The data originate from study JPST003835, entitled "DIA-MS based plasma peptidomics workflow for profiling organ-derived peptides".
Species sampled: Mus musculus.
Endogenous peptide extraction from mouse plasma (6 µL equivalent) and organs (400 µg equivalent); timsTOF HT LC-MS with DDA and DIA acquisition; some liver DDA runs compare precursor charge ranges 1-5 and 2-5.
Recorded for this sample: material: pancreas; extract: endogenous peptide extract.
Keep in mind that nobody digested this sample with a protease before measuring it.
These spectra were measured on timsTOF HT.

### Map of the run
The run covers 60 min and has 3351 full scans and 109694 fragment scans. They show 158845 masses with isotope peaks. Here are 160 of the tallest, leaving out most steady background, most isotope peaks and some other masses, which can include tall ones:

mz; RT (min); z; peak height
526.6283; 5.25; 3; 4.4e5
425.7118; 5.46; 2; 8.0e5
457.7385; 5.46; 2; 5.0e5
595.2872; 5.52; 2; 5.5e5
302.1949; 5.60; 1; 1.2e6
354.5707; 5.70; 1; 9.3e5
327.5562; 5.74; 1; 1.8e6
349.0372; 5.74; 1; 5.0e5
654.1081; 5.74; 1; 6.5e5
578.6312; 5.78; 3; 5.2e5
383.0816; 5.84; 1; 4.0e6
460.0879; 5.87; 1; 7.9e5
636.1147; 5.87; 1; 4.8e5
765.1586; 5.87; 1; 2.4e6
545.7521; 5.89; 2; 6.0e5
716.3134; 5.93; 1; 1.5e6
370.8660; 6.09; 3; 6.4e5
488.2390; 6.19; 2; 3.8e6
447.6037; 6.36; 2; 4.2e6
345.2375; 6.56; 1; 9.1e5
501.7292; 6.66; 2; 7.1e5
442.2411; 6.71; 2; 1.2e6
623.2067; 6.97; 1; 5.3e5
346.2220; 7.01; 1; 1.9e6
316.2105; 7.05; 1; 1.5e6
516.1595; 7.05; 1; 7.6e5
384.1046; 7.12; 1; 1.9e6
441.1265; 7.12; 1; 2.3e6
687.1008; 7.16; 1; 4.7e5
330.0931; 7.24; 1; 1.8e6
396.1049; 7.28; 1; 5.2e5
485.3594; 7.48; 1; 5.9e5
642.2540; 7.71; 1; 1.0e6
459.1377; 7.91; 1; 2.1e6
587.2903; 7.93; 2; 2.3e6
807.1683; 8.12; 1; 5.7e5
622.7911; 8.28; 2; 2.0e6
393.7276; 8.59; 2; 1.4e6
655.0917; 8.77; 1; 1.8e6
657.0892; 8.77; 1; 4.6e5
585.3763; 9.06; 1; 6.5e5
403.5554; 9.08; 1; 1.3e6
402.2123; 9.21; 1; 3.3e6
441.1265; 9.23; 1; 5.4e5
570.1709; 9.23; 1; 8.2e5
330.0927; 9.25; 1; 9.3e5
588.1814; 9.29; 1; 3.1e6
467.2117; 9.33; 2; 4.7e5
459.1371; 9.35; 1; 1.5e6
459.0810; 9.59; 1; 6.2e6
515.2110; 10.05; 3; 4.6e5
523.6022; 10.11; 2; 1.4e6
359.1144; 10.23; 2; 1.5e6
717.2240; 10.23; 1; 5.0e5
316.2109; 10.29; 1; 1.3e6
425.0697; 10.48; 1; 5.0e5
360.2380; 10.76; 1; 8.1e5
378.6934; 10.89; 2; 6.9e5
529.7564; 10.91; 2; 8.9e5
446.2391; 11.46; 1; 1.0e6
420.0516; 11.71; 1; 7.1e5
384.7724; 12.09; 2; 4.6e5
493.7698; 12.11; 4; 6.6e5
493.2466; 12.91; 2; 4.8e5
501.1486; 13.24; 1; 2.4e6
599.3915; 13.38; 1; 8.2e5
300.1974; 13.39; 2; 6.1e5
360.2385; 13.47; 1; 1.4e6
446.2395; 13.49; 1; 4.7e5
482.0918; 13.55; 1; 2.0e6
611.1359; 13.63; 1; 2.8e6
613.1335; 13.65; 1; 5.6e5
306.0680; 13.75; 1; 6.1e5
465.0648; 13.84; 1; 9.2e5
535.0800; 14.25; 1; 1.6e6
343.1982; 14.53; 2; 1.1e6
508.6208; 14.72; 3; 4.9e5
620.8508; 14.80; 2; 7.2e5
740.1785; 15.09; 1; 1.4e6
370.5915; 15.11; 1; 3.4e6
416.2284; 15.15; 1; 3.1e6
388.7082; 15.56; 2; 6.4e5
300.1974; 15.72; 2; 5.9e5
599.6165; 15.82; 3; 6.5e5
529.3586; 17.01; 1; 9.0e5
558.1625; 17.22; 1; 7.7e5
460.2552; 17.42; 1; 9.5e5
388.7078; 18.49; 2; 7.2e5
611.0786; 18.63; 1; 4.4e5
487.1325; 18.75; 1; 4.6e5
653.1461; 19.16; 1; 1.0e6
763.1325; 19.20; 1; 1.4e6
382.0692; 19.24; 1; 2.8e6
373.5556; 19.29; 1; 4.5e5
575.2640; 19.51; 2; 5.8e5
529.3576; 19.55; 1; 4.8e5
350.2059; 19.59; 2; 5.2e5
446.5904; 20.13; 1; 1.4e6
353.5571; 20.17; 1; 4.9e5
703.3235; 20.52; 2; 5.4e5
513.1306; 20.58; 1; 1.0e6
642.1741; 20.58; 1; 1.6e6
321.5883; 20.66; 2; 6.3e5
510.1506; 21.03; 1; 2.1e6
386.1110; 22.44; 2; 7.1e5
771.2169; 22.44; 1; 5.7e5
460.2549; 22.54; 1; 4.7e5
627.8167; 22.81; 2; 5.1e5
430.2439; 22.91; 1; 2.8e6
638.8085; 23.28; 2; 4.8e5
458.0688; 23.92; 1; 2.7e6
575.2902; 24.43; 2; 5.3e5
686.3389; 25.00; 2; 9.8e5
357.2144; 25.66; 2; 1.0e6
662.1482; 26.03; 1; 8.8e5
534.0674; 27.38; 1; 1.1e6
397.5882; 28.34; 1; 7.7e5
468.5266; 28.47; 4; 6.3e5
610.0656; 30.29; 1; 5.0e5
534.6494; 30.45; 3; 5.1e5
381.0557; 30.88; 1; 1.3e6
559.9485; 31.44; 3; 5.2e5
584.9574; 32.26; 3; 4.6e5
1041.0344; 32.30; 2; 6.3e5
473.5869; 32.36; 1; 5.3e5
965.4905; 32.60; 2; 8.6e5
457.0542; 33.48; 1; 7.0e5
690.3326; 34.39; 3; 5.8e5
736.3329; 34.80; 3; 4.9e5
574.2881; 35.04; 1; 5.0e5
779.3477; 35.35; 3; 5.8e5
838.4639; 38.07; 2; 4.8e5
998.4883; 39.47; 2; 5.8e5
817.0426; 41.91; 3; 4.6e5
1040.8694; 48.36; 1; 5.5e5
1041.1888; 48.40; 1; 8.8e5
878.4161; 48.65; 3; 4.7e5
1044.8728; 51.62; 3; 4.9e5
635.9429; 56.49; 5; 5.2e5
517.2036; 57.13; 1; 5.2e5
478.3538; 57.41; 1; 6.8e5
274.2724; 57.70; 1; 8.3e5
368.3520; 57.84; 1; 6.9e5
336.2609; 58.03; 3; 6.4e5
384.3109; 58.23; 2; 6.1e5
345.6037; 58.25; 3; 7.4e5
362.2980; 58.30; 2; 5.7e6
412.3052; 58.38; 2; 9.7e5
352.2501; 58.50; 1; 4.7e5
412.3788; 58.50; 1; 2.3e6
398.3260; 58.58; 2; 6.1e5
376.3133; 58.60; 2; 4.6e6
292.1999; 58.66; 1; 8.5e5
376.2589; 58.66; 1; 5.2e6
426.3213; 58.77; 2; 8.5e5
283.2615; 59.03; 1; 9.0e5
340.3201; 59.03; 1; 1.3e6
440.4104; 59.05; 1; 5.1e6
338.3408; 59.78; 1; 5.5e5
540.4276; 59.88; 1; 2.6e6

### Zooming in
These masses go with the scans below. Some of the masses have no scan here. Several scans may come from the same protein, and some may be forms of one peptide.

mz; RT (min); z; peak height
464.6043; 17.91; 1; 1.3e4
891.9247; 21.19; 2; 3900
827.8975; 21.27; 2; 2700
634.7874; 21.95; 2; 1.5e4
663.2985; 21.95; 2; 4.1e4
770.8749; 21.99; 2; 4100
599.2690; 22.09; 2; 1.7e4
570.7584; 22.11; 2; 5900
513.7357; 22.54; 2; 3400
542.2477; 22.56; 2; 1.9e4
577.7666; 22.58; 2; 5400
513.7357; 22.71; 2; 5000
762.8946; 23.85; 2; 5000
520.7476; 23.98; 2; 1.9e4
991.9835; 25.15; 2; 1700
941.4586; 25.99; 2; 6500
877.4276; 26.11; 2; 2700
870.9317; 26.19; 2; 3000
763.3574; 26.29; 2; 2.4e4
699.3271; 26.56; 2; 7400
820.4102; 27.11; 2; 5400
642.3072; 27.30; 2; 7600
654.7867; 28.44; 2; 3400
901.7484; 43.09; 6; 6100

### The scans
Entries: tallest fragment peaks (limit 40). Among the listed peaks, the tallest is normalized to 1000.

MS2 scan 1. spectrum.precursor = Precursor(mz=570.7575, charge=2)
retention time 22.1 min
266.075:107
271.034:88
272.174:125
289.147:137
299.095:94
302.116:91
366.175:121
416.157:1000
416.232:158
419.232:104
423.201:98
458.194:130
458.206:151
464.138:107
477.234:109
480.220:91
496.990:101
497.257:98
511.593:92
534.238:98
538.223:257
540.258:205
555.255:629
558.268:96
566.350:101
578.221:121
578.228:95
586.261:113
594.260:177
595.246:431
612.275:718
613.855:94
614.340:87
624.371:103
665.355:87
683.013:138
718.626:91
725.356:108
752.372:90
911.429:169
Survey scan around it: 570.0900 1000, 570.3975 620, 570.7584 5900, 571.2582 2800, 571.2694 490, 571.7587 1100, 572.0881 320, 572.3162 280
Peak annotations:
- y4, 458.194
- y5, 555.255
- y6, 612.275
- y7, 725.356
- y8, 911.429
- b3, 416.157
- b5, 586.261
- y5-NH3, 538.223
- y6-NH3, 595.246
- a5, 558.268
- internal GPPN, 366.175
- internal PPNN, 423.201
Best hit: NDWIGPPNNN, probability 0.99
Source protein: Pancreatic alpha-amylase 2a5 (Amy2a5, P00688)

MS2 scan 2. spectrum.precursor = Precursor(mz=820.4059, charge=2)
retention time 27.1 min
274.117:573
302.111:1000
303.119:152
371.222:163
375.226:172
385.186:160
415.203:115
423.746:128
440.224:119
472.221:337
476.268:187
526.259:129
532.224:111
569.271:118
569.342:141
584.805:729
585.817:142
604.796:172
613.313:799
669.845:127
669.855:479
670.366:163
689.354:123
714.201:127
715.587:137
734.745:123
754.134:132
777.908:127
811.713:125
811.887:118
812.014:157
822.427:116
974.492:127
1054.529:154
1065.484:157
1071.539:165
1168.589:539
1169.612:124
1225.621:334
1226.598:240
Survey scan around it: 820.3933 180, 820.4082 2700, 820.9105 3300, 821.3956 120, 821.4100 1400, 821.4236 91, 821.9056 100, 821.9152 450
Peak annotations:
- y3, 375.226
- y4, 476.268
- y9, 974.492
- y10, 1071.539
- y11, 1168.589
- y11++, 584.805
- y12, 1225.621
- y12++, 613.313
- y13++, 669.855
- b2, 302.111
- b3, 415.203
- b4, 472.221
- b5, 569.271
- b10, 1065.484
- y10-NH3, 1054.529
- y12-NH3++, 604.796
- a2, 274.117
- prec-NH3++, 811.887
- internal NNGV, 385.186
Best hit: DWIGPPNNNGVTKEV, probability 0.99
Source protein: Pancreatic alpha-amylase 2a5 (Amy2a5, P00688)

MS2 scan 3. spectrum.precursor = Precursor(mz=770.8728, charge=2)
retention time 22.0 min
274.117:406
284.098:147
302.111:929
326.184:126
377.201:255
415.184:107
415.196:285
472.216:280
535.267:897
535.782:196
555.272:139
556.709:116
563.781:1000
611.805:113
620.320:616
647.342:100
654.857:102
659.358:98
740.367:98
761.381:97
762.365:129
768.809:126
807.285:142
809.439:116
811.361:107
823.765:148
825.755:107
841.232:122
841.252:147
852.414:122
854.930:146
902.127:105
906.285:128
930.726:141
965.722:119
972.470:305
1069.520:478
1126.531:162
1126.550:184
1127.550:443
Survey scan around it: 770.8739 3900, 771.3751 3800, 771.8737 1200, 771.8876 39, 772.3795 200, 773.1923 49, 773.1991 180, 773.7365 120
Compared with scan 2, the neutral mass is about 99.07 Da lighter. The peaks in common include that scan's b2, b3 and b4. Shifted by that mass, divided by the ion's charge: scan 2's y4 to 377.201 (y3 here), y10 to 972.470 (y9 here), y11 to 1069.520 (y10 here), y11++ to 535.267 (y10++ here), y12 to 1126.550 (y11 here).
Peak annotations:
- y3, 377.201
- y6, 647.342
- y7, 761.381
- y9, 972.470
- y10, 1069.520
- y10++, 535.267
- y11, 1126.550
- y11++, 563.781
- y12++, 620.320
- b2, 302.111
- b3, 415.196
- b4, 472.216
- y11-NH3++, 555.272
- y12-NH3++, 611.805
- b2-H2O, 284.098
- a2, 274.117
- prec-NH3++, 762.365
Best hit: DWIGPPNNNGVTKE, probability 0.99
Source protein: Pancreatic alpha-amylase 2a5 (Amy2a5, P00688)

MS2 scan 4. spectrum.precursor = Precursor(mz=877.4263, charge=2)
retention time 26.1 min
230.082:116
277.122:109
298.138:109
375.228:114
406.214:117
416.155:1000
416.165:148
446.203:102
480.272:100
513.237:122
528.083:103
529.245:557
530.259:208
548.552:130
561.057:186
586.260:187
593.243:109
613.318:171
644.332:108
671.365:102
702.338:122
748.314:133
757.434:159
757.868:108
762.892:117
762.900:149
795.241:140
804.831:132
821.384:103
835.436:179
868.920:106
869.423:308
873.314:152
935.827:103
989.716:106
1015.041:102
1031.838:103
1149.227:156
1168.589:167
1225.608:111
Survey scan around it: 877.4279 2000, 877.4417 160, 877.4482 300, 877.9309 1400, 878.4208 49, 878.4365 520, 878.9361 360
Compared with scan 2, this peptide measures about 114.04 Da heavier. The peaks in common include that scan's y3, y11, y12 and y12++. Moved by the same mass: scan 2's b2 to 416.155 (b3 here), b3 to 529.245 (b4 here), b4 to 586.260 (b5 here).
Peak annotations:
- y3, 375.228
- y11, 1168.589
- y12, 1225.608
- y12++, 613.318
- y14++, 762.892
- b3, 416.155
- b4, 529.245
- b5, 586.260
- prec-NH3++, 868.920
Best hit: NDWIGPPNNNGVTKEV, probability 0.90
Source protein: Pancreatic alpha-amylase 2a5 (Amy2a5, P00688)

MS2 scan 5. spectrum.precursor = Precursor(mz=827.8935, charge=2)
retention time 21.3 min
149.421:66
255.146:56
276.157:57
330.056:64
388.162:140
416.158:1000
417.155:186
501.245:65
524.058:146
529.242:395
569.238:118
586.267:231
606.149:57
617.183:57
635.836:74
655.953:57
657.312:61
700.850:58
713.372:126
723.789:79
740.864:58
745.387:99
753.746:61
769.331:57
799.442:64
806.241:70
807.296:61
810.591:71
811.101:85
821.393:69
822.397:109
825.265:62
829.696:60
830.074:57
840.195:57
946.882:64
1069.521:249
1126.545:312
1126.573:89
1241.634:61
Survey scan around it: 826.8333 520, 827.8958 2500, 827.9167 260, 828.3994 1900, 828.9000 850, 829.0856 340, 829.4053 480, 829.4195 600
Against scan 4, this peptide measures about 99.07 Da lighter. The peaks in common include scan 4's b3, b4 and b5. Shifted by that mass, divided by the ion's charge: that scan's y3 to 276.157 (y2 here), y11 to 1069.521 (y10 here), y12 to 1126.545 (y11 here), y14++ to 713.372 (y13++ here).
Peak annotations:
- y2, 276.157
- y10, 1069.521
- y11, 1126.545
- y13++, 713.372
- b3, 416.158
- b4, 529.242
- b5, 586.267
- b5-NH3, 569.238
- a3, 388.162
- a4, 501.245
Best hit: NDWIGPPNNNGVTKE, probability 0.90
Source protein: Pancreatic alpha-amylase 2a5 (Amy2a5, P00688)

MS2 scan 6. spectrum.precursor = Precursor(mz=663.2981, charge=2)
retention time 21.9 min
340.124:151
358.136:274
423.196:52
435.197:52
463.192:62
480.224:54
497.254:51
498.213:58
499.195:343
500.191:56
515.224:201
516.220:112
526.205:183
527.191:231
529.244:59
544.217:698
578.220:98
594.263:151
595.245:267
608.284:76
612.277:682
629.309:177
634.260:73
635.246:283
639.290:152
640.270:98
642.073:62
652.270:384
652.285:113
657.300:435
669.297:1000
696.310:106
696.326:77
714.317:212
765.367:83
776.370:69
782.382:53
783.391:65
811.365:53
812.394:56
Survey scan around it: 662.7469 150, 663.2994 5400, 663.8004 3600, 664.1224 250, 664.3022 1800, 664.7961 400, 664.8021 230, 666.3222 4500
Peak annotations:
- y5, 515.224
- y6, 612.277
- y7, 669.297
- y8, 782.382
- b3, 358.136
- b4, 544.217
- b5, 657.300
- b6, 714.317
- b7, 811.365
- y6-NH3, 595.245
- y7-NH3, 652.270
- y8-NH3, 765.367
- b3-H2O, 340.124
- b4-H2O, 526.205
- b4-NH3, 527.191
- b5-H2O, 639.290
- b5-NH3, 640.270
- b6-H2O, 696.310
- a4, 516.220
- a5, 629.309
- internal PPNN, 423.196
- internal NDWI, 529.244
Best hit: QNDWIGPPNNNG, probability 0.90
Source protein: Pancreatic alpha-amylase 2a5 (Amy2a5, P00688)

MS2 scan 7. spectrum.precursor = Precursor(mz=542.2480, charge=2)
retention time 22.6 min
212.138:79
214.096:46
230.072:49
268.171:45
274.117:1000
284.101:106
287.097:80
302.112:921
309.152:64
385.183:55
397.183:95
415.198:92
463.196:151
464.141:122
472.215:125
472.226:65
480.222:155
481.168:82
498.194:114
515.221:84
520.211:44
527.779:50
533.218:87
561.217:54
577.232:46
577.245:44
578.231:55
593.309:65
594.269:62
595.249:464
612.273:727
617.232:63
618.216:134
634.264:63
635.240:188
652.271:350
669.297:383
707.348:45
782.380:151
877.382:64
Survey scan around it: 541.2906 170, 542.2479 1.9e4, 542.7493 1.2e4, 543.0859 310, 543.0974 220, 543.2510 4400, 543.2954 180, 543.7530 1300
Relative to scan 6, this peptide measures about 242.10 Da lighter. Recurring here: that scan's y5, y6, y7 and y8. Moved by the same mass: that scan's b4 to 302.112 (b2 here), b5 to 415.198 (b3 here), b6 to 472.215 (b4 here).
Peak annotations:
- y5, 515.221
- y6, 612.273
- y7, 669.297
- y8, 782.380
- b2, 302.112
- b3, 415.198
- b4, 472.215
- y3-NH3, 287.097
- y5-NH3, 498.194
- y6-NH3, 595.249
- y7-NH3, 652.271
- b2-H2O, 284.101
- b3-H2O, 397.183
- b8-NH3, 877.382
- a2, 274.117
Best hit: DWIGPPNNNG, probability 0.90
Source protein: Pancreatic alpha-amylase 2a5 (Amy2a5, P00688)

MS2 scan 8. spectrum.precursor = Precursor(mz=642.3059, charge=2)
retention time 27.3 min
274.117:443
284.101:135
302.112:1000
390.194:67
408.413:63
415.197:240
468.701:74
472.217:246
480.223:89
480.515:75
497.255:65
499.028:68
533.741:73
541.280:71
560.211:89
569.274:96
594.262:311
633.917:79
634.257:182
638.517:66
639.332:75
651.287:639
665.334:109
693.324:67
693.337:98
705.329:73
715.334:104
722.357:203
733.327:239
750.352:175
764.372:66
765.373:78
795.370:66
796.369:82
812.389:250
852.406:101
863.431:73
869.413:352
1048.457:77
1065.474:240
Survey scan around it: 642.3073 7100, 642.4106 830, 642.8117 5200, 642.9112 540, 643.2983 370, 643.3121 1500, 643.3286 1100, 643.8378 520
Compared with scan 7, this peptide measures about 200.12 Da heavier. The peaks in common include that scan's b2, b3 and b4. Moved by the same mass: scan 7's y5 to 715.334 (y7 here), y6 to 812.389 (y8 here), y7 to 869.413 (y9 here).
Peak annotations:
- y4, 390.194
- y7, 715.334
- y8, 812.389
- y9, 869.413
- b2, 302.112
- b3, 415.197
- b4, 472.217
- b5, 569.274
- b10, 1065.474
- y8-NH3, 795.370
- b2-H2O, 284.101
- b10-NH3, 1048.457
- a2, 274.117
- a5, 541.280
- internal PPNNNG, 594.262
Best hit: DWIGPPNNNGVT, probability 0.99
Source protein: Pancreatic alpha-amylase 2a5 (Amy2a5, P00688)

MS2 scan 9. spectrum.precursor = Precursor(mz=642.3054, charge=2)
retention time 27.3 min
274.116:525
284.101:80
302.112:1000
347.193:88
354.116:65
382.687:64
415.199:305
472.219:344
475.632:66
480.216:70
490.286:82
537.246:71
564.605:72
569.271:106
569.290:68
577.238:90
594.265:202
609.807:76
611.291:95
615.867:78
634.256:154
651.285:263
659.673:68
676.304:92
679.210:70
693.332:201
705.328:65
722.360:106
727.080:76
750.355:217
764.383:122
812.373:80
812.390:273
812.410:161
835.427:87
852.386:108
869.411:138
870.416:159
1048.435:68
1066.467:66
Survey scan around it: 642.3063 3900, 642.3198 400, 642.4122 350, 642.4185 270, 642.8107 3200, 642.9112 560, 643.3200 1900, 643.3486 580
The same precursor as scan 8 and at about the same time. The peaks in common include that scan's b2, b3, b4, b5, y8 and y9.
Peak annotations:
- y8, 812.390
- y9, 869.411
- b2, 302.112
- b3, 415.199
- b4, 472.219
- b5, 569.271
- y9-NH3, 852.386
- b2-H2O, 284.101
- a2, 274.116
- internal PPNNNG, 594.265
Best hit: DWIGPPNNNGVT, probability 0.90
Source protein: Pancreatic alpha-amylase 2a5 (Amy2a5, P00688)

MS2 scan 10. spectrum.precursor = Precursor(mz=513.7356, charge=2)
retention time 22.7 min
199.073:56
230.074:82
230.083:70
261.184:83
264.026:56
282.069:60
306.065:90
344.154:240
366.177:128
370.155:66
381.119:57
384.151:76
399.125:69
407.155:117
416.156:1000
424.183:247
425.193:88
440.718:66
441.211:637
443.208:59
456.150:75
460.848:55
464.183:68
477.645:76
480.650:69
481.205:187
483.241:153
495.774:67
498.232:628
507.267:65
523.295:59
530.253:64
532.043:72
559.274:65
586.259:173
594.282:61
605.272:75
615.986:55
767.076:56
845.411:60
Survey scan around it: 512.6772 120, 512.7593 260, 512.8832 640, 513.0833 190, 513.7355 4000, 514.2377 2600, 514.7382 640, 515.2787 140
Relative to scan 1, this peptide measures about 114.04 Da lighter. Shared peaks include that scan's b3 and b5. Moved by the same mass: scan 1's y4 to 344.154 (y3 here), y5 to 441.211 (y4 here), y6 to 498.232 (y5 here).
Peak annotations:
- y3, 344.154
- y4, 441.211
- y5, 498.232
- b2, 230.074
- b3, 416.156
- b5, 586.259
- y4-NH3, 424.183
- y5-NH3, 481.205
- y6-NH3, 594.282
- b3-NH3, 399.125
- internal GPPN, 366.177
Best hit: NDWIGPPNN, probability 0.99
Source protein: Pancreatic alpha-amylase 2a5 (Amy2a5, P00688)

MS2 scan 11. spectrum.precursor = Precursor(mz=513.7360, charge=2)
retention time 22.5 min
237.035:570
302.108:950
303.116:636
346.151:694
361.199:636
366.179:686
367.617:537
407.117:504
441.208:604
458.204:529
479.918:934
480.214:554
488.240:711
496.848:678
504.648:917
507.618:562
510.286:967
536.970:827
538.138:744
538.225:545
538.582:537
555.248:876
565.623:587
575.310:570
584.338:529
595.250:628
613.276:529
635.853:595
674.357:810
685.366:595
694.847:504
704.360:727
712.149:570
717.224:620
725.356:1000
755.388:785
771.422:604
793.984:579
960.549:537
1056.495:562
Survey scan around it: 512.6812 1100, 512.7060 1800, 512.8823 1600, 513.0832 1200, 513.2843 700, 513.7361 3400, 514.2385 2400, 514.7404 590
Compared with scan 7, this peptide measures about 57.02 Da lighter. Recurring here: scan 7's b2. Moved by the same mass: scan 7's y5 to 458.204 (y4 here), y6 to 555.248 (y5 here), y8 to 725.356 (y7 here).
Peak annotations:
- y4, 458.204
- y5, 555.248
- y7, 725.356
- b2, 302.108
- y5-NH3, 538.225
- y6-NH3, 595.250
Best hit: DWIGPPNNN, probability 0.60
Source protein: Pancreatic alpha-amylase 2a5 (Amy2a5, P00688), if the peptide is right

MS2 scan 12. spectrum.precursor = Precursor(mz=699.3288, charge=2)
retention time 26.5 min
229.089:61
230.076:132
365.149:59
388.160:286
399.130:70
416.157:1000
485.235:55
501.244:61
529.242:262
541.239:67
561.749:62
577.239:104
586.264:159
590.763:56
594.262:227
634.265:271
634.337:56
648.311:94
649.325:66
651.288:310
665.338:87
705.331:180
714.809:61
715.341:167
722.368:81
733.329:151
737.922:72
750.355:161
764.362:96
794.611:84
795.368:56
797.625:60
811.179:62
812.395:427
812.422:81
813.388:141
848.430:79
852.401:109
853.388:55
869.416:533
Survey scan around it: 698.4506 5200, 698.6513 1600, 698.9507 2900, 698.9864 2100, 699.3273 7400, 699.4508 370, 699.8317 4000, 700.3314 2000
Against scan 8, the neutral mass is about 114.05 Da heavier. Recurring here: scan 8's y7, y8 and y9. Shifted by that mass: scan 8's b2 to 416.157 (b3 here), b3 to 529.242 (b4 here), b4 to 586.264 (b5 here).
Peak annotations:
- y7, 715.341
- y8, 812.395
- y9, 869.416
- b2, 230.076
- b3, 416.157
- b4, 529.242
- b5, 586.264
- y8-NH3, 795.368
- b3-NH3, 399.130
- a3, 388.160
- a4, 501.244
- internal PPNNNG, 594.262
Best hit: NDWIGPPNNNGVT, probability 0.90
Source protein: Pancreatic alpha-amylase 2a5 (Amy2a5, P00688)

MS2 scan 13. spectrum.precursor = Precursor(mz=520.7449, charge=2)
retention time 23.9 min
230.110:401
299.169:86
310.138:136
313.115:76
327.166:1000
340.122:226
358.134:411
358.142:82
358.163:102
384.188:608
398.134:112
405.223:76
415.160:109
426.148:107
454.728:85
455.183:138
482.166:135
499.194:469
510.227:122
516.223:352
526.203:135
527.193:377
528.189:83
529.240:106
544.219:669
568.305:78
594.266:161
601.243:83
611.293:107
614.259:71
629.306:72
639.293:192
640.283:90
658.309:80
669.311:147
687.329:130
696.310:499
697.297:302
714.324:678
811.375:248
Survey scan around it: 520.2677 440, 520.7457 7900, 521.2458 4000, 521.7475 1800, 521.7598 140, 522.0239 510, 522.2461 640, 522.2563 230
Compared with scan 6, the neutral mass is about 285.11 Da lighter. Shared peaks include that scan's b3, b4, b6 and b7. Shifted by that mass: that scan's y6 to 327.166 (y3 here), y7 to 384.188 (y4 here).
Peak annotations:
- y2, 230.110
- y3, 327.166
- y4, 384.188
- b3, 358.134
- b4, 544.219
- b6, 714.324
- b7, 811.375
- y3-NH3, 310.138
- b3-H2O, 340.122
- b4-H2O, 526.203
- b4-NH3, 527.193
- b5-H2O, 639.293
- b5-NH3, 640.283
- b6-H2O, 696.310
- b6-NH3, 697.297
- a4, 516.223
- internal NDWI, 529.240
Best hit: QNDWIGPPN, probability 0.99
Source protein: Pancreatic alpha-amylase 2a5 (Amy2a5, P00688)

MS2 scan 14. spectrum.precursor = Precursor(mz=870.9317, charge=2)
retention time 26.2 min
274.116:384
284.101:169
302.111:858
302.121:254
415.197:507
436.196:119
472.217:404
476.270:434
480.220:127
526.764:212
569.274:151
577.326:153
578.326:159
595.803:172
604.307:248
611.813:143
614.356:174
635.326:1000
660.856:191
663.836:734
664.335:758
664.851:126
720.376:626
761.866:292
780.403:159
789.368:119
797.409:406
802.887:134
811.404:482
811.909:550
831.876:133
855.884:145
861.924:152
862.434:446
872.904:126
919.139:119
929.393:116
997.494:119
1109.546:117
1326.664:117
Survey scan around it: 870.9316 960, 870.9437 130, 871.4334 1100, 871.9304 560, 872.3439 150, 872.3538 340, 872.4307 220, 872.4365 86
Against scan 2, this peptide measures about 101.05 Da heavier. The peaks in common include that scan's b2, b3, b4 and b5. Shifted by that mass, divided by the ion's charge: that scan's y3 to 476.270 (y4 here), y4 to 577.326 (y5 here), y11++ to 635.326 (y12++ here), y12 to 1326.664 (y13 here), y12++ to 663.836 (y13++ here).
Peak annotations:
- y4, 476.270
- y5, 577.326
- y12++, 635.326
- y13, 1326.664
- y13++, 663.836
- y14++, 720.376
- b2, 302.111
- b3, 415.197
- b4, 472.217
- b5, 569.274
- b14++, 761.866
- b15++, 811.404
- b2-H2O, 284.101
- b15-NH3++, 802.887
- a2, 274.116
- prec-H2O++, 861.924
- y13++ 13C, 664.335
- b15++ 13C, 811.909
Best hit: DWIGPPNNNGVTKEVT, probability 0.99
Source protein: Pancreatic alpha-amylase 2a5 (Amy2a5, P00688)

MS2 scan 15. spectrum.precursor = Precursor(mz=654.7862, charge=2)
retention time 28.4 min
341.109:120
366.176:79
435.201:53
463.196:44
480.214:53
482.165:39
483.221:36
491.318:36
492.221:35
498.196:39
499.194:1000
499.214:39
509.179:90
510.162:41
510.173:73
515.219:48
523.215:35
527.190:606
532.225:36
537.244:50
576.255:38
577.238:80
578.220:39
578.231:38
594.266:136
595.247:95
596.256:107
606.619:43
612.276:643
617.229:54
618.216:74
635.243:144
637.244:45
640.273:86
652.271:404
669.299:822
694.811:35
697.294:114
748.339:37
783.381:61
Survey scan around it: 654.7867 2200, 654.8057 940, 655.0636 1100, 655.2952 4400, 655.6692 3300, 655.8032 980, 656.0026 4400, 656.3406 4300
Relative to scan 6, the neutral mass is about 17.02 Da lighter. The peaks in common include scan 6's y5, y6 and y7. Shifted by that mass: that scan's b3 to 341.109, b4 to 527.190, b5 to 640.273, b6 to 697.294.
Peak annotations:
- y5, 515.219
- y6, 612.276
- y7, 669.299
- b3, 341.109
- b4, 527.190
- b5, 640.273
- b6, 697.294
- y5-NH3, 498.196
- y6-NH3, 595.247
- y7-NH3, 652.271
- b4-H2O, 509.179
- b4-NH3, 510.162
- a4, 499.194
- internal GPPN, 366.176
- internal PPNNN, 537.244
Best hit: [-17.0265]-QNDWIGPPNNNG, probability 0.90
Source protein: Pancreatic alpha-amylase 2a5 (Amy2a5, P00688)

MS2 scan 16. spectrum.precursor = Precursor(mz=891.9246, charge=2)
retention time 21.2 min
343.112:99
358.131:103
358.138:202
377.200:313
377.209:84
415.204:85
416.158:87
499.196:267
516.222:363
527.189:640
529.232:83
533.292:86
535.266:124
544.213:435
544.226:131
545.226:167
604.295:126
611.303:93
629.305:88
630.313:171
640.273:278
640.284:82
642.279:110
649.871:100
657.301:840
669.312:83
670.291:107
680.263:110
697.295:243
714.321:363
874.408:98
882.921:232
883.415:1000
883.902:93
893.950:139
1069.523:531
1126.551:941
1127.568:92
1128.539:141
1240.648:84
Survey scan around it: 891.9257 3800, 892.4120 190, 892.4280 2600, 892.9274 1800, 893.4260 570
Compared with scan 5, the neutral mass is about 128.06 Da heavier. The peaks in common include that scan's y10 and y11. Shifted by that mass: that scan's b3 to 544.213 (b4 here), b4 to 657.301 (b5 here), b5 to 714.321 (b6 here).
Peak annotations:
- y3, 377.200
- y5, 533.292
- y10, 1069.523
- y10++, 535.266
- y11, 1126.551
- b3, 358.138
- b4, 544.213
- b5, 657.301
- b6, 714.321
- y6-NH3, 630.313
- y12-H2O++, 611.303
- b4-NH3, 527.189
- b5-NH3, 640.273
- b6-NH3, 697.295
- a4, 516.222
- a5, 629.305
- prec-H2O++, 882.921
- prec-NH3++, 883.415
- internal NDW, 416.158
Best hit: QNDWIGPPNNNGVTKE, probability 0.90
Source protein: Pancreatic alpha-amylase 2a5 (Amy2a5, P00688)

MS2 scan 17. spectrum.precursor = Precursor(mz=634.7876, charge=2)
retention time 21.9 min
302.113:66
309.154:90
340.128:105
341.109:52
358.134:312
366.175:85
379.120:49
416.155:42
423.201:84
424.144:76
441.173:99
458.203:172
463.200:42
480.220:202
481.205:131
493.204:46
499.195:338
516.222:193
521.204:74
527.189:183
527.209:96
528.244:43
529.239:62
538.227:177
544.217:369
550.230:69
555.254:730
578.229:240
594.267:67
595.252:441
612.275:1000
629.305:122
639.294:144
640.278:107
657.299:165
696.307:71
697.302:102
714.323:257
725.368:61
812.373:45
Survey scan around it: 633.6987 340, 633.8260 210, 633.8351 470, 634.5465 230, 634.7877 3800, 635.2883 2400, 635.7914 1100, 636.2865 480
Compared with scan 6, this peptide measures about 57.02 Da lighter. Shared peaks include scan 6's b3, b4, b5 and b6. Shifted by that mass: scan 6's y5 to 458.203 (y4 here), y6 to 555.254 (y5 here), y7 to 612.275 (y6 here), y8 to 725.368 (y7 here).
Peak annotations:
- y4, 458.203
- y5, 555.254
- y6, 612.275
- y7, 725.368
- b3, 358.134
- b4, 544.217
- b5, 657.299
- b6, 714.323
- y4-NH3, 441.173
- y5-NH3, 538.227
- y6-NH3, 595.252
- b3-H2O, 340.128
- b3-NH3, 341.109
- b4-NH3, 527.189
- b5-H2O, 639.294
- b5-NH3, 640.278
- b6-H2O, 696.307
- b6-NH3, 697.302
- a4, 516.222
- a5, 629.305
- internal DW, 302.113
- internal NDW, 416.155
- internal PPNN, 423.201
- internal NDWI, 529.239
Best hit: QNDWIGPPNNN, probability 0.99
Source protein: Pancreatic alpha-amylase 2a5 (Amy2a5, P00688)

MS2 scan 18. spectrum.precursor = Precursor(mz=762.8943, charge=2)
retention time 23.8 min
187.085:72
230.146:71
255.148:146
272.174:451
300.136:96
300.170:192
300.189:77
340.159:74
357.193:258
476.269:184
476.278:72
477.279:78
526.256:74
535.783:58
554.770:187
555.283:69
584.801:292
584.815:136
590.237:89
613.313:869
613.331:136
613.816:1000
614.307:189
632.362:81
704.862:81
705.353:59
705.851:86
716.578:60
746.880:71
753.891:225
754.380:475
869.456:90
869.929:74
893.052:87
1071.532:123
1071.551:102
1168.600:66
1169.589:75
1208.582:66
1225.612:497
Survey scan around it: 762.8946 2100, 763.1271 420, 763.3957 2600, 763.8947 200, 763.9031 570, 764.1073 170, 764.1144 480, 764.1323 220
Relative to scan 2, the neutral mass is about 115.02 Da lighter. Recurring here: scan 2's y4, y10, y11, y11++, y12 and y12++. Shifted by that mass: scan 2's b4 to 357.193 (b3 here).
Peak annotations:
- y4, 476.269
- y6, 632.362
- y10, 1071.551
- y11, 1168.600
- y11++, 584.801
- y12, 1225.612
- y12++, 613.313
- b2, 300.170
- b3, 357.193
- y12-NH3, 1208.582
- a2, 272.174
- prec-H2O++, 753.891
- prec-NH3++, 754.380
- y12++ 13C, 613.816
Best hit: WIGPPNNNGVTKEV, probability 0.90
Source protein: Pancreatic alpha-amylase 2a5 (Amy2a5, P00688)

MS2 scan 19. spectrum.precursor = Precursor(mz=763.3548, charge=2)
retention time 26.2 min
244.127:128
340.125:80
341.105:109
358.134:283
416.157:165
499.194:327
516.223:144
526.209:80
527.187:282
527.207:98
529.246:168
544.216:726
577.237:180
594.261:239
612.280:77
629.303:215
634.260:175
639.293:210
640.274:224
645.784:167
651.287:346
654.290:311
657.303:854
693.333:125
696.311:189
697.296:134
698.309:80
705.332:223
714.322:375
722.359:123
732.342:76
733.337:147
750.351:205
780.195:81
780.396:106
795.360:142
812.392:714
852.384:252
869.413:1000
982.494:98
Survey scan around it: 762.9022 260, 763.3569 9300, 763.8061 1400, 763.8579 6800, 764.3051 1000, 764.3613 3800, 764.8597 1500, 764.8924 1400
Compared with scan 12, this peptide measures about 128.05 Da heavier. Shared peaks include scan 12's y8 and y9. Moved by the same mass: scan 12's b2 to 358.134 (b3 here), b3 to 544.216 (b4 here), b4 to 657.303 (b5 here), b5 to 714.322 (b6 here).
Peak annotations:
- y8, 812.392
- y9, 869.413
- y10, 982.494
- b3, 358.134
- b4, 544.216
- b5, 657.303
- b6, 714.322
- y7-NH3, 698.309
- y8-NH3, 795.360
- y9-NH3, 852.384
- b3-H2O, 340.125
- b3-NH3, 341.105
- b4-H2O, 526.209
- b4-NH3, 527.187
- b5-H2O, 639.293
- b5-NH3, 640.274
- b6-H2O, 696.311
- b6-NH3, 697.296
- a4, 516.223
- a5, 629.303
- internal NDW, 416.157
- internal PPNNNG, 594.261
Best hit: QNDWIGPPNNNGVT, probability 0.90
Source protein: Pancreatic alpha-amylase 2a5 (Amy2a5, P00688)

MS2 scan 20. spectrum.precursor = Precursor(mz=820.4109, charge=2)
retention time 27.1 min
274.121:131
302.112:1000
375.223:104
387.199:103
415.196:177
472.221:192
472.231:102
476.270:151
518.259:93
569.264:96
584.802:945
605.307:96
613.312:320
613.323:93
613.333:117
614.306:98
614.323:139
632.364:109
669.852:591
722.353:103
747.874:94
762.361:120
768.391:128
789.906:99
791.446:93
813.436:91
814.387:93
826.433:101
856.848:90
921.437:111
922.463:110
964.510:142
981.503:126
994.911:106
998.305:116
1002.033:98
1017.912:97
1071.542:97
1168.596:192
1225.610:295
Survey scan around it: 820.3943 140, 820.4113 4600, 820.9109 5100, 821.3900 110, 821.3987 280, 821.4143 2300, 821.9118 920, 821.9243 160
The same precursor as scan 2 and at about the same time. Recurring here: that scan's y3, y4, y10, y11, y11++, y12, y12++ and y13++.
Peak annotations:
- y3, 375.223
- y4, 476.270
- y6, 632.364
- y10, 1071.542
- y11, 1168.596
- y11++, 584.802
- y12, 1225.610
- y12++, 613.312
- y13++, 669.852
- b2, 302.112
- b3, 415.196
- b4, 472.221
- b5, 569.264
- b7-H2O, 762.361
- a2, 274.121
- a3, 387.199
Best hit: DWIGPPNNNGVTKEV, probability 0.99
Source protein: Pancreatic alpha-amylase 2a5 (Amy2a5, P00688)

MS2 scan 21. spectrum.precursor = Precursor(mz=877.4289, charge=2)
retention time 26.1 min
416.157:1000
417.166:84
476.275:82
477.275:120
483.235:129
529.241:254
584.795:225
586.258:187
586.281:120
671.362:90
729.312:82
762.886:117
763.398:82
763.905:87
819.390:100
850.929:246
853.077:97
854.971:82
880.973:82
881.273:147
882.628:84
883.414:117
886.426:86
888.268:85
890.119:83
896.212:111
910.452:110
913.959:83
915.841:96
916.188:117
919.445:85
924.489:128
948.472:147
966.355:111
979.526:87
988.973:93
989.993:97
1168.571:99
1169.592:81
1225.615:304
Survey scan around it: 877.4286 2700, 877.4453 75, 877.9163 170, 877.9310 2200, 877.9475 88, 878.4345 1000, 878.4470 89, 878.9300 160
Same precursor as scan 4 and at about the same time. Shared peaks include that scan's b3, b4, b5, y12 and y14++.
Peak annotations:
- y4, 476.275
- y11++, 584.795
- y12, 1225.615
- y14++, 762.886
- b3, 416.157
- b4, 529.241
- b5, 586.258
Best hit: NDWIGPPNNNGVTKEV, probability 0.90
Source protein: Pancreatic alpha-amylase 2a5 (Amy2a5, P00688)

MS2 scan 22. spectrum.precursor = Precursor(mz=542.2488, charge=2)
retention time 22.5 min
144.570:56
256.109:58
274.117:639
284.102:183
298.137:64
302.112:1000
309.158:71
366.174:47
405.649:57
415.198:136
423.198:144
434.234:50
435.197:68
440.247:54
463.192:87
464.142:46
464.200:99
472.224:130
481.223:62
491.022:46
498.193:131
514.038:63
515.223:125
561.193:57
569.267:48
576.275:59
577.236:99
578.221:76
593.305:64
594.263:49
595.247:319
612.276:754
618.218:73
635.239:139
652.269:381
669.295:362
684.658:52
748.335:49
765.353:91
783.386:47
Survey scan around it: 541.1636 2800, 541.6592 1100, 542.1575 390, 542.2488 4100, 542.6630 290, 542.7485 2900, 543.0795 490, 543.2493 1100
The same precursor as scan 7 and at about the same time. Shared peaks include scan 7's b2, b3, b4, y5, y6 and y7.
Peak annotations:
- y5, 515.223
- y6, 612.276
- y7, 669.295
- b2, 302.112
- b3, 415.198
- b4, 472.224
- b5, 569.267
- y5-NH3, 498.193
- y6-NH3, 595.247
- y7-NH3, 652.269
- y8-NH3, 765.353
- b2-H2O, 284.102
- a2, 274.117
- internal PPN, 309.158
- internal PPNN, 423.198
Best hit: DWIGPPNNNG, probability 0.90
Source protein: Pancreatic alpha-amylase 2a5 (Amy2a5, P00688)

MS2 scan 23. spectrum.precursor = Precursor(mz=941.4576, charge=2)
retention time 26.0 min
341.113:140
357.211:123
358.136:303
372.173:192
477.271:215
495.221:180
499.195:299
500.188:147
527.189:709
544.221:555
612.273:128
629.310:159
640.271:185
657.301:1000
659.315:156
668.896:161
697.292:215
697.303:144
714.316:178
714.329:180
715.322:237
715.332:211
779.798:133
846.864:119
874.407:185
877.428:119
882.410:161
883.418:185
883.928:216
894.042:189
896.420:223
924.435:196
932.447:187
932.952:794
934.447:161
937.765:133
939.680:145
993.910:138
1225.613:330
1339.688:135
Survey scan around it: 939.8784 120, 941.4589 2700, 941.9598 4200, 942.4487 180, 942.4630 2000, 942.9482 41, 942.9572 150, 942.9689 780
Against scan 16, the neutral mass is about 99.07 Da heavier. The peaks in common include scan 16's b3, b4, b5 and b6. Shifted by that mass: scan 16's y11 to 1225.613 (y12 here).
Peak annotations:
- y12, 1225.613
- y16++, 877.428
- b3, 358.136
- b4, 544.221
- b5, 657.301
- b6, 714.316
- y3-H2O, 357.211
- b3-NH3, 341.113
- b4-NH3, 527.189
- b5-NH3, 640.271
- b6-NH3, 697.292
- b16-NH3++, 874.407
- prec-H2O++, 932.447
- prec-NH3++, 932.952
Best hit: QNDWIGPPNNNGVTKEV, probability 0.90
Source protein: Pancreatic alpha-amylase 2a5 (Amy2a5, P00688)

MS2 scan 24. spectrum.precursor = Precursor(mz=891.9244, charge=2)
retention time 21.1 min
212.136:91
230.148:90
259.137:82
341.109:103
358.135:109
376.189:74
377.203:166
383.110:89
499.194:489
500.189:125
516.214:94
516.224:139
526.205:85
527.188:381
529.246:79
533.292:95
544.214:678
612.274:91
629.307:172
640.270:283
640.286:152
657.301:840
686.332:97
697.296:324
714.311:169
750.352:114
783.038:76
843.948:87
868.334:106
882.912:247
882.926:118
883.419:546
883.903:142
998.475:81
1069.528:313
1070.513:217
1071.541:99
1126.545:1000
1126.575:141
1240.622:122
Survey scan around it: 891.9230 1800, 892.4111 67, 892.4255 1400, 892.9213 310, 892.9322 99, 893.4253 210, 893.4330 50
Same precursor as scan 16 and at about the same time. The peaks in common include that scan's b3, b4, b5, b6, y3, y5, y10 and y11.
Peak annotations:
- y3, 377.203
- y5, 533.292
- y10, 1069.528
- y11, 1126.545
- b3, 358.135
- b4, 544.214
- b5, 657.301
- b6, 714.311
- b3-NH3, 341.109
- b4-H2O, 526.205
- b4-NH3, 527.188
- b5-NH3, 640.270
- b6-NH3, 697.296
- a5, 629.307
- prec-H2O++, 882.912
- prec-NH3++, 883.419
- internal TK, 230.148
Best hit: QNDWIGPPNNNGVTKE, probability 0.90
Source protein: Pancreatic alpha-amylase 2a5 (Amy2a5, P00688)

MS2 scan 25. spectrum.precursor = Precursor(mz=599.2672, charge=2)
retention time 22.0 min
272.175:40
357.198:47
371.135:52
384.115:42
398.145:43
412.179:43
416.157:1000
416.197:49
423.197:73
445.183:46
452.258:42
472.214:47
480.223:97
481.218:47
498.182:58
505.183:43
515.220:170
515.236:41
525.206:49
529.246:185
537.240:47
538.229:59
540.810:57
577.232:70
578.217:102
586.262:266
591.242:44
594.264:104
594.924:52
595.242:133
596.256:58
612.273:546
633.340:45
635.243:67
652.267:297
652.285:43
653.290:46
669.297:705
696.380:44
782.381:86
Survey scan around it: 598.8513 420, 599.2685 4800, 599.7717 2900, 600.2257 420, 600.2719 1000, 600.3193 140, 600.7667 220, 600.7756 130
Compared with scan 1, this peptide measures about 57.02 Da heavier. Recurring here: that scan's b3 and b5. Moved by the same mass: scan 1's y4 to 515.220 (y5 here), y5 to 612.273 (y6 here), y6 to 669.297 (y7 here), y7 to 782.381 (y8 here).
Peak annotations:
- y5, 515.220
- y6, 612.273
- y7, 669.297
- y8, 782.381
- b3, 416.157
- b4, 529.246
- b5, 586.262
- y6-NH3, 595.242
- y7-NH3, 652.267
- b3-H2O, 398.145
- internal PPNN, 423.197
- internal PPNNN, 537.240
Best hit: NDWIGPPNNNG, probability 0.90
Source protein: Pancreatic alpha-amylase 2a5 (Amy2a5, P00688)

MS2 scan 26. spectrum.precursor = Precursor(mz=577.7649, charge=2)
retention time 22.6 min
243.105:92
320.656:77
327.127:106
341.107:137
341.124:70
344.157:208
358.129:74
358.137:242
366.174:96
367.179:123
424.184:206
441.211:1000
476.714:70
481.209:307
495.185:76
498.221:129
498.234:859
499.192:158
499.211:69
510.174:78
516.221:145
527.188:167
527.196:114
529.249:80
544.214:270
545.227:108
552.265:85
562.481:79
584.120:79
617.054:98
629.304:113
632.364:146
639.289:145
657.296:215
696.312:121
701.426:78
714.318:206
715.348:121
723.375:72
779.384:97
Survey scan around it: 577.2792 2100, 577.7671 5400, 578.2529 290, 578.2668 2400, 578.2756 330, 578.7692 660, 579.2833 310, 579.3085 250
Compared with scan 13, this peptide measures about 114.04 Da heavier. The peaks in common include scan 13's b3, b4 and b6. Moved by the same mass: scan 13's y2 to 344.157 (y3 here), y3 to 441.211 (y4 here), y4 to 498.234 (y5 here).
Peak annotations:
- y3, 344.157
- y4, 441.211
- y5, 498.234
- b2, 243.105
- b3, 358.137
- b4, 544.214
- b5, 657.296
- b6, 714.318
- y3-NH3, 327.127
- y4-NH3, 424.184
- y5-NH3, 481.209
- b3-NH3, 341.107
- b4-NH3, 527.188
- b5-H2O, 639.289
- b6-H2O, 696.312
- a4, 516.221
- a5, 629.304
Best hit: QNDWIGPPNN, probability 0.99
Source protein: Pancreatic alpha-amylase 2a5 (Amy2a5, P00688)

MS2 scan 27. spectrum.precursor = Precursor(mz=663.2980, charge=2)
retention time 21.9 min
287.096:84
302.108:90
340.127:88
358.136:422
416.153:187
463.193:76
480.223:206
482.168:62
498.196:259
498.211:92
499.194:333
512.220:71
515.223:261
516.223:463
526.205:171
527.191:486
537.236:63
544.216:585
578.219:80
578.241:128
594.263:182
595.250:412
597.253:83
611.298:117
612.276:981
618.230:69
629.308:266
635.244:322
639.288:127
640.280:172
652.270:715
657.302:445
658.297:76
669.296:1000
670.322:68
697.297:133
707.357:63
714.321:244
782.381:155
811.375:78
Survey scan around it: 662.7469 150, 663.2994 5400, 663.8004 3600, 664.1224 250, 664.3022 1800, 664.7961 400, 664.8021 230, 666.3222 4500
Same precursor as scan 6 and at about the same time. The peaks in common include scan 6's b4, b5, b6, b7, y5, y6, y7 and y8.
Peak annotations:
- y5, 515.223
- y6, 612.276
- y7, 669.296
- y8, 782.381
- b3, 358.136
- b4, 544.216
- b5, 657.302
- b6, 714.321
- b7, 811.375
- y3-NH3, 287.096
- y5-NH3, 498.196
- y6-NH3, 595.250
- y7-NH3, 652.270
- b3-H2O, 340.127
- b4-H2O, 526.205
- b4-NH3, 527.191
- b5-H2O, 639.288
- b6-NH3, 697.297
- a4, 516.223
- a5, 629.308
Best hit: QNDWIGPPNNNG, probability 0.90
Source protein: Pancreatic alpha-amylase 2a5 (Amy2a5, P00688)

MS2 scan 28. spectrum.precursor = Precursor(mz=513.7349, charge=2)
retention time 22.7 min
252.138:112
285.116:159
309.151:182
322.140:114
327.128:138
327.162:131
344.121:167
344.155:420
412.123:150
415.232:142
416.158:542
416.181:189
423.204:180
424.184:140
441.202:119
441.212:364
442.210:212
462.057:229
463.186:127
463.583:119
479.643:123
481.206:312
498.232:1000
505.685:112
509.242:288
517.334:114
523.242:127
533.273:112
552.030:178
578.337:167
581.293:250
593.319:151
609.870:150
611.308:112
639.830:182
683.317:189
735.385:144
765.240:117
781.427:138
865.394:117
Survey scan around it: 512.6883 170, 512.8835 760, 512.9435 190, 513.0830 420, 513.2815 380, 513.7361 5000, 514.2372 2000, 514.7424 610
The same precursor as scan 10 and at about the same time. Shared peaks include that scan's b3, y3, y4 and y5.
Peak annotations:
- y3, 344.155
- y4, 441.212
- y5, 498.232
- y6, 611.308
- b3, 416.158
- b6, 683.317
- y3-NH3, 327.128
- y4-H2O, 423.204
- y4-NH3, 424.184
- y5-NH3, 481.206
Best hit: NDWIGPPNN, probability 0.99
Source protein: Pancreatic alpha-amylase 2a5 (Amy2a5, P00688)

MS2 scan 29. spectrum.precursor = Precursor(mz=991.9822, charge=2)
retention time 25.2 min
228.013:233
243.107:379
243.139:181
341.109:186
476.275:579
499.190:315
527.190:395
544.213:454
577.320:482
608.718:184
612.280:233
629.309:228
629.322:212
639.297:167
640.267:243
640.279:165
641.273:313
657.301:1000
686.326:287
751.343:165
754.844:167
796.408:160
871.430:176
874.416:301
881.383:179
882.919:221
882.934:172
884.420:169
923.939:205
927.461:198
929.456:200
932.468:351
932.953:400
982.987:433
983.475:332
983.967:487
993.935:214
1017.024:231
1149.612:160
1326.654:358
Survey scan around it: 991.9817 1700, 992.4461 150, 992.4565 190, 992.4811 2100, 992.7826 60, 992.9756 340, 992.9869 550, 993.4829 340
Against scan 23, this peptide measures about 101.05 Da heavier. Shared peaks include that scan's b4 and b5. Shifted by that mass: scan 23's y12 to 1326.654 (y13 here).
Peak annotations:
- y4, 476.275
- y5, 577.320
- y13, 1326.654
- b2, 243.107
- b4, 544.213
- b5, 657.301
- b16++, 882.919
- b17++, 932.468
- b3-NH3, 341.109
- b4-NH3, 527.190
- b5-H2O, 639.297
- b5-NH3, 640.267
- b16-NH3++, 874.416
- b17-NH3++, 923.939
- a5, 629.309
- prec-H2O++, 982.987
- prec-NH3++, 983.475
Best hit: QNDWIGPPNNNGVTKEVT, probability 0.90
Source protein: Pancreatic alpha-amylase 2a5 (Amy2a5, P00688)

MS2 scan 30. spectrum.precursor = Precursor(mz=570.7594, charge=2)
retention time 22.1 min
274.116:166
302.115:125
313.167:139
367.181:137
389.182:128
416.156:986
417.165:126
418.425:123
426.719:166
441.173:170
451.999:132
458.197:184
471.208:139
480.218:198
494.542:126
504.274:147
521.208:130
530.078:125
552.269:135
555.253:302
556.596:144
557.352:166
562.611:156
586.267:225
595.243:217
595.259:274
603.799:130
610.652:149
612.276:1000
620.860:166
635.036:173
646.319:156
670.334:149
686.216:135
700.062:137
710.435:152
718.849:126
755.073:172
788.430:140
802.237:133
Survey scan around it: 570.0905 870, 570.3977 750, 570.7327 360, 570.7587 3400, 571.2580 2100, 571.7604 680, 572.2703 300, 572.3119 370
Same precursor as scan 1 and at about the same time. Shared peaks include that scan's b3, b5, y4, y5 and y6.
Peak annotations:
- y4, 458.197
- y5, 555.253
- y6, 612.276
- b3, 416.156
- b5, 586.267
- y4-NH3, 441.173
- y6-NH3, 595.243
Best hit: NDWIGPPNNN, probability 0.90
Source protein: Pancreatic alpha-amylase 2a5 (Amy2a5, P00688)

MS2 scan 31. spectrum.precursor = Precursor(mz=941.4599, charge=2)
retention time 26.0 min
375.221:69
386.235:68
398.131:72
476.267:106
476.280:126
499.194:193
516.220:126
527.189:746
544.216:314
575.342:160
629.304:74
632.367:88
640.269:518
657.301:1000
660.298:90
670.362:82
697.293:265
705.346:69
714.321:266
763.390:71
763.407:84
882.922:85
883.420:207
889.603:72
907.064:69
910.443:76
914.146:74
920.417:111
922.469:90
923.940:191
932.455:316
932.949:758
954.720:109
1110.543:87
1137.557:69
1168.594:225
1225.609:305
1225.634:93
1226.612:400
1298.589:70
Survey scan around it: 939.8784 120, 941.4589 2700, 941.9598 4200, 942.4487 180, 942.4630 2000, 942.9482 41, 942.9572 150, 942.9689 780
The same precursor as scan 23 and at about the same time. The peaks in common include scan 23's b4, b5, b6 and y12.
Peak annotations:
- y3, 375.221
- y4, 476.267
- y5, 575.342
- y6, 632.367
- y11, 1168.594
- y12, 1225.609
- b4, 544.216
- b5, 657.301
- b6, 714.321
- b16++, 882.922
- b4-NH3, 527.189
- b5-NH3, 640.269
- b6-NH3, 697.293
- a4, 516.220
- a5, 629.304
- prec-H2O++, 932.455
- prec-NH3++, 932.949
- y12 13C, 1226.612
Best hit: QNDWIGPPNNNGVTKEV, probability 0.99
Source protein: Pancreatic alpha-amylase 2a5 (Amy2a5, P00688)

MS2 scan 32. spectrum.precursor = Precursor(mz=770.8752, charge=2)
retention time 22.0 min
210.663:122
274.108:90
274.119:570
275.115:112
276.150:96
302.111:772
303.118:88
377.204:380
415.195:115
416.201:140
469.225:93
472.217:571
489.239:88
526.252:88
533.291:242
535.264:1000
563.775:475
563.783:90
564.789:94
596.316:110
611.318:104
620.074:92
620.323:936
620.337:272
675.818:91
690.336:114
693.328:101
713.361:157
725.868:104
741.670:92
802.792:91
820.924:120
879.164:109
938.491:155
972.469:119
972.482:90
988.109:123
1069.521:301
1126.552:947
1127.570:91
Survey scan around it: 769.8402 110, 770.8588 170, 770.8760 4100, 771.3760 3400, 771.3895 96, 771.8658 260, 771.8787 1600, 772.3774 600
Same precursor as scan 3 and at about the same time. The peaks in common include scan 3's b4, y3, y9, y10, y10++, y11, y11++ and y12++.
Peak annotations:
- y2, 276.150
- y3, 377.204
- y5, 533.291
- y9, 972.469
- y10, 1069.521
- y10++, 535.264
- y11, 1126.552
- y11++, 563.775
- y12++, 620.323
- y13++, 713.361
- b2, 302.111
- b3, 415.195
- b4, 472.217
- y10-H2O++, 526.252
- y12-H2O++, 611.318
- a2, 274.119
Best hit: DWIGPPNNNGVTKE, probability 0.99
Source protein: Pancreatic alpha-amylase 2a5 (Amy2a5, P00688)

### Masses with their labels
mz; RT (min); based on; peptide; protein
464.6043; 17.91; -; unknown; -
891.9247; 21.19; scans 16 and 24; QNDWIGPPNNNGVTKE; Amy2a5
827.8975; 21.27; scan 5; NDWIGPPNNNGVTKE; Amy2a5
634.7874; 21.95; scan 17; QNDWIGPPNNN; Amy2a5
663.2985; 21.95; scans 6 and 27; QNDWIGPPNNNG; Amy2a5
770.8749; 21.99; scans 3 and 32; DWIGPPNNNGVTKE; Amy2a5
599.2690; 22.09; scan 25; NDWIGPPNNNG; Amy2a5
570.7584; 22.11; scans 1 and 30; NDWIGPPNNN; Amy2a5
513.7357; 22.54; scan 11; DWIGPPNNN (uncertain); Amy2a5, if the peptide is right
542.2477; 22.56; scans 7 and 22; DWIGPPNNNG; Amy2a5
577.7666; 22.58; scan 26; QNDWIGPPNN; Amy2a5
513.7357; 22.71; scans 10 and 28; NDWIGPPNN; Amy2a5
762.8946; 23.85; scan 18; WIGPPNNNGVTKEV; Amy2a5
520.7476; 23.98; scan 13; QNDWIGPPN; Amy2a5
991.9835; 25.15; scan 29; QNDWIGPPNNNGVTKEVT; Amy2a5
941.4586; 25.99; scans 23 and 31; QNDWIGPPNNNGVTKEV; Amy2a5
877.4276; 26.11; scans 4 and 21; NDWIGPPNNNGVTKEV; Amy2a5
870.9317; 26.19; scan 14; DWIGPPNNNGVTKEVT; Amy2a5
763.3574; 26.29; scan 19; QNDWIGPPNNNGVT; Amy2a5
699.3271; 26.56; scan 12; NDWIGPPNNNGVT; Amy2a5
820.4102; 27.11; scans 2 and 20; DWIGPPNNNGVTKEV; Amy2a5
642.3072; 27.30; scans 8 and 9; DWIGPPNNNGVT; Amy2a5
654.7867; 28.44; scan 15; [-17.0265]-QNDWIGPPNNNG; Amy2a5
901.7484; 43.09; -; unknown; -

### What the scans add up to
- Scans 1, 2, 3, 4, 5, 6, 7, 8, 9, 10, 12, 13, 14, 15, 16, 17, 18, 19, 20, 21, 22, 23, 24, 25, 26, 27, 28, 29, 30, 31 and 32: 20 peptides of Pancreatic alpha-amylase 2a5 (Amy2a5, P00688). These scans cover residues 366-383 of its 508 residues. Scan 11 may belong here too.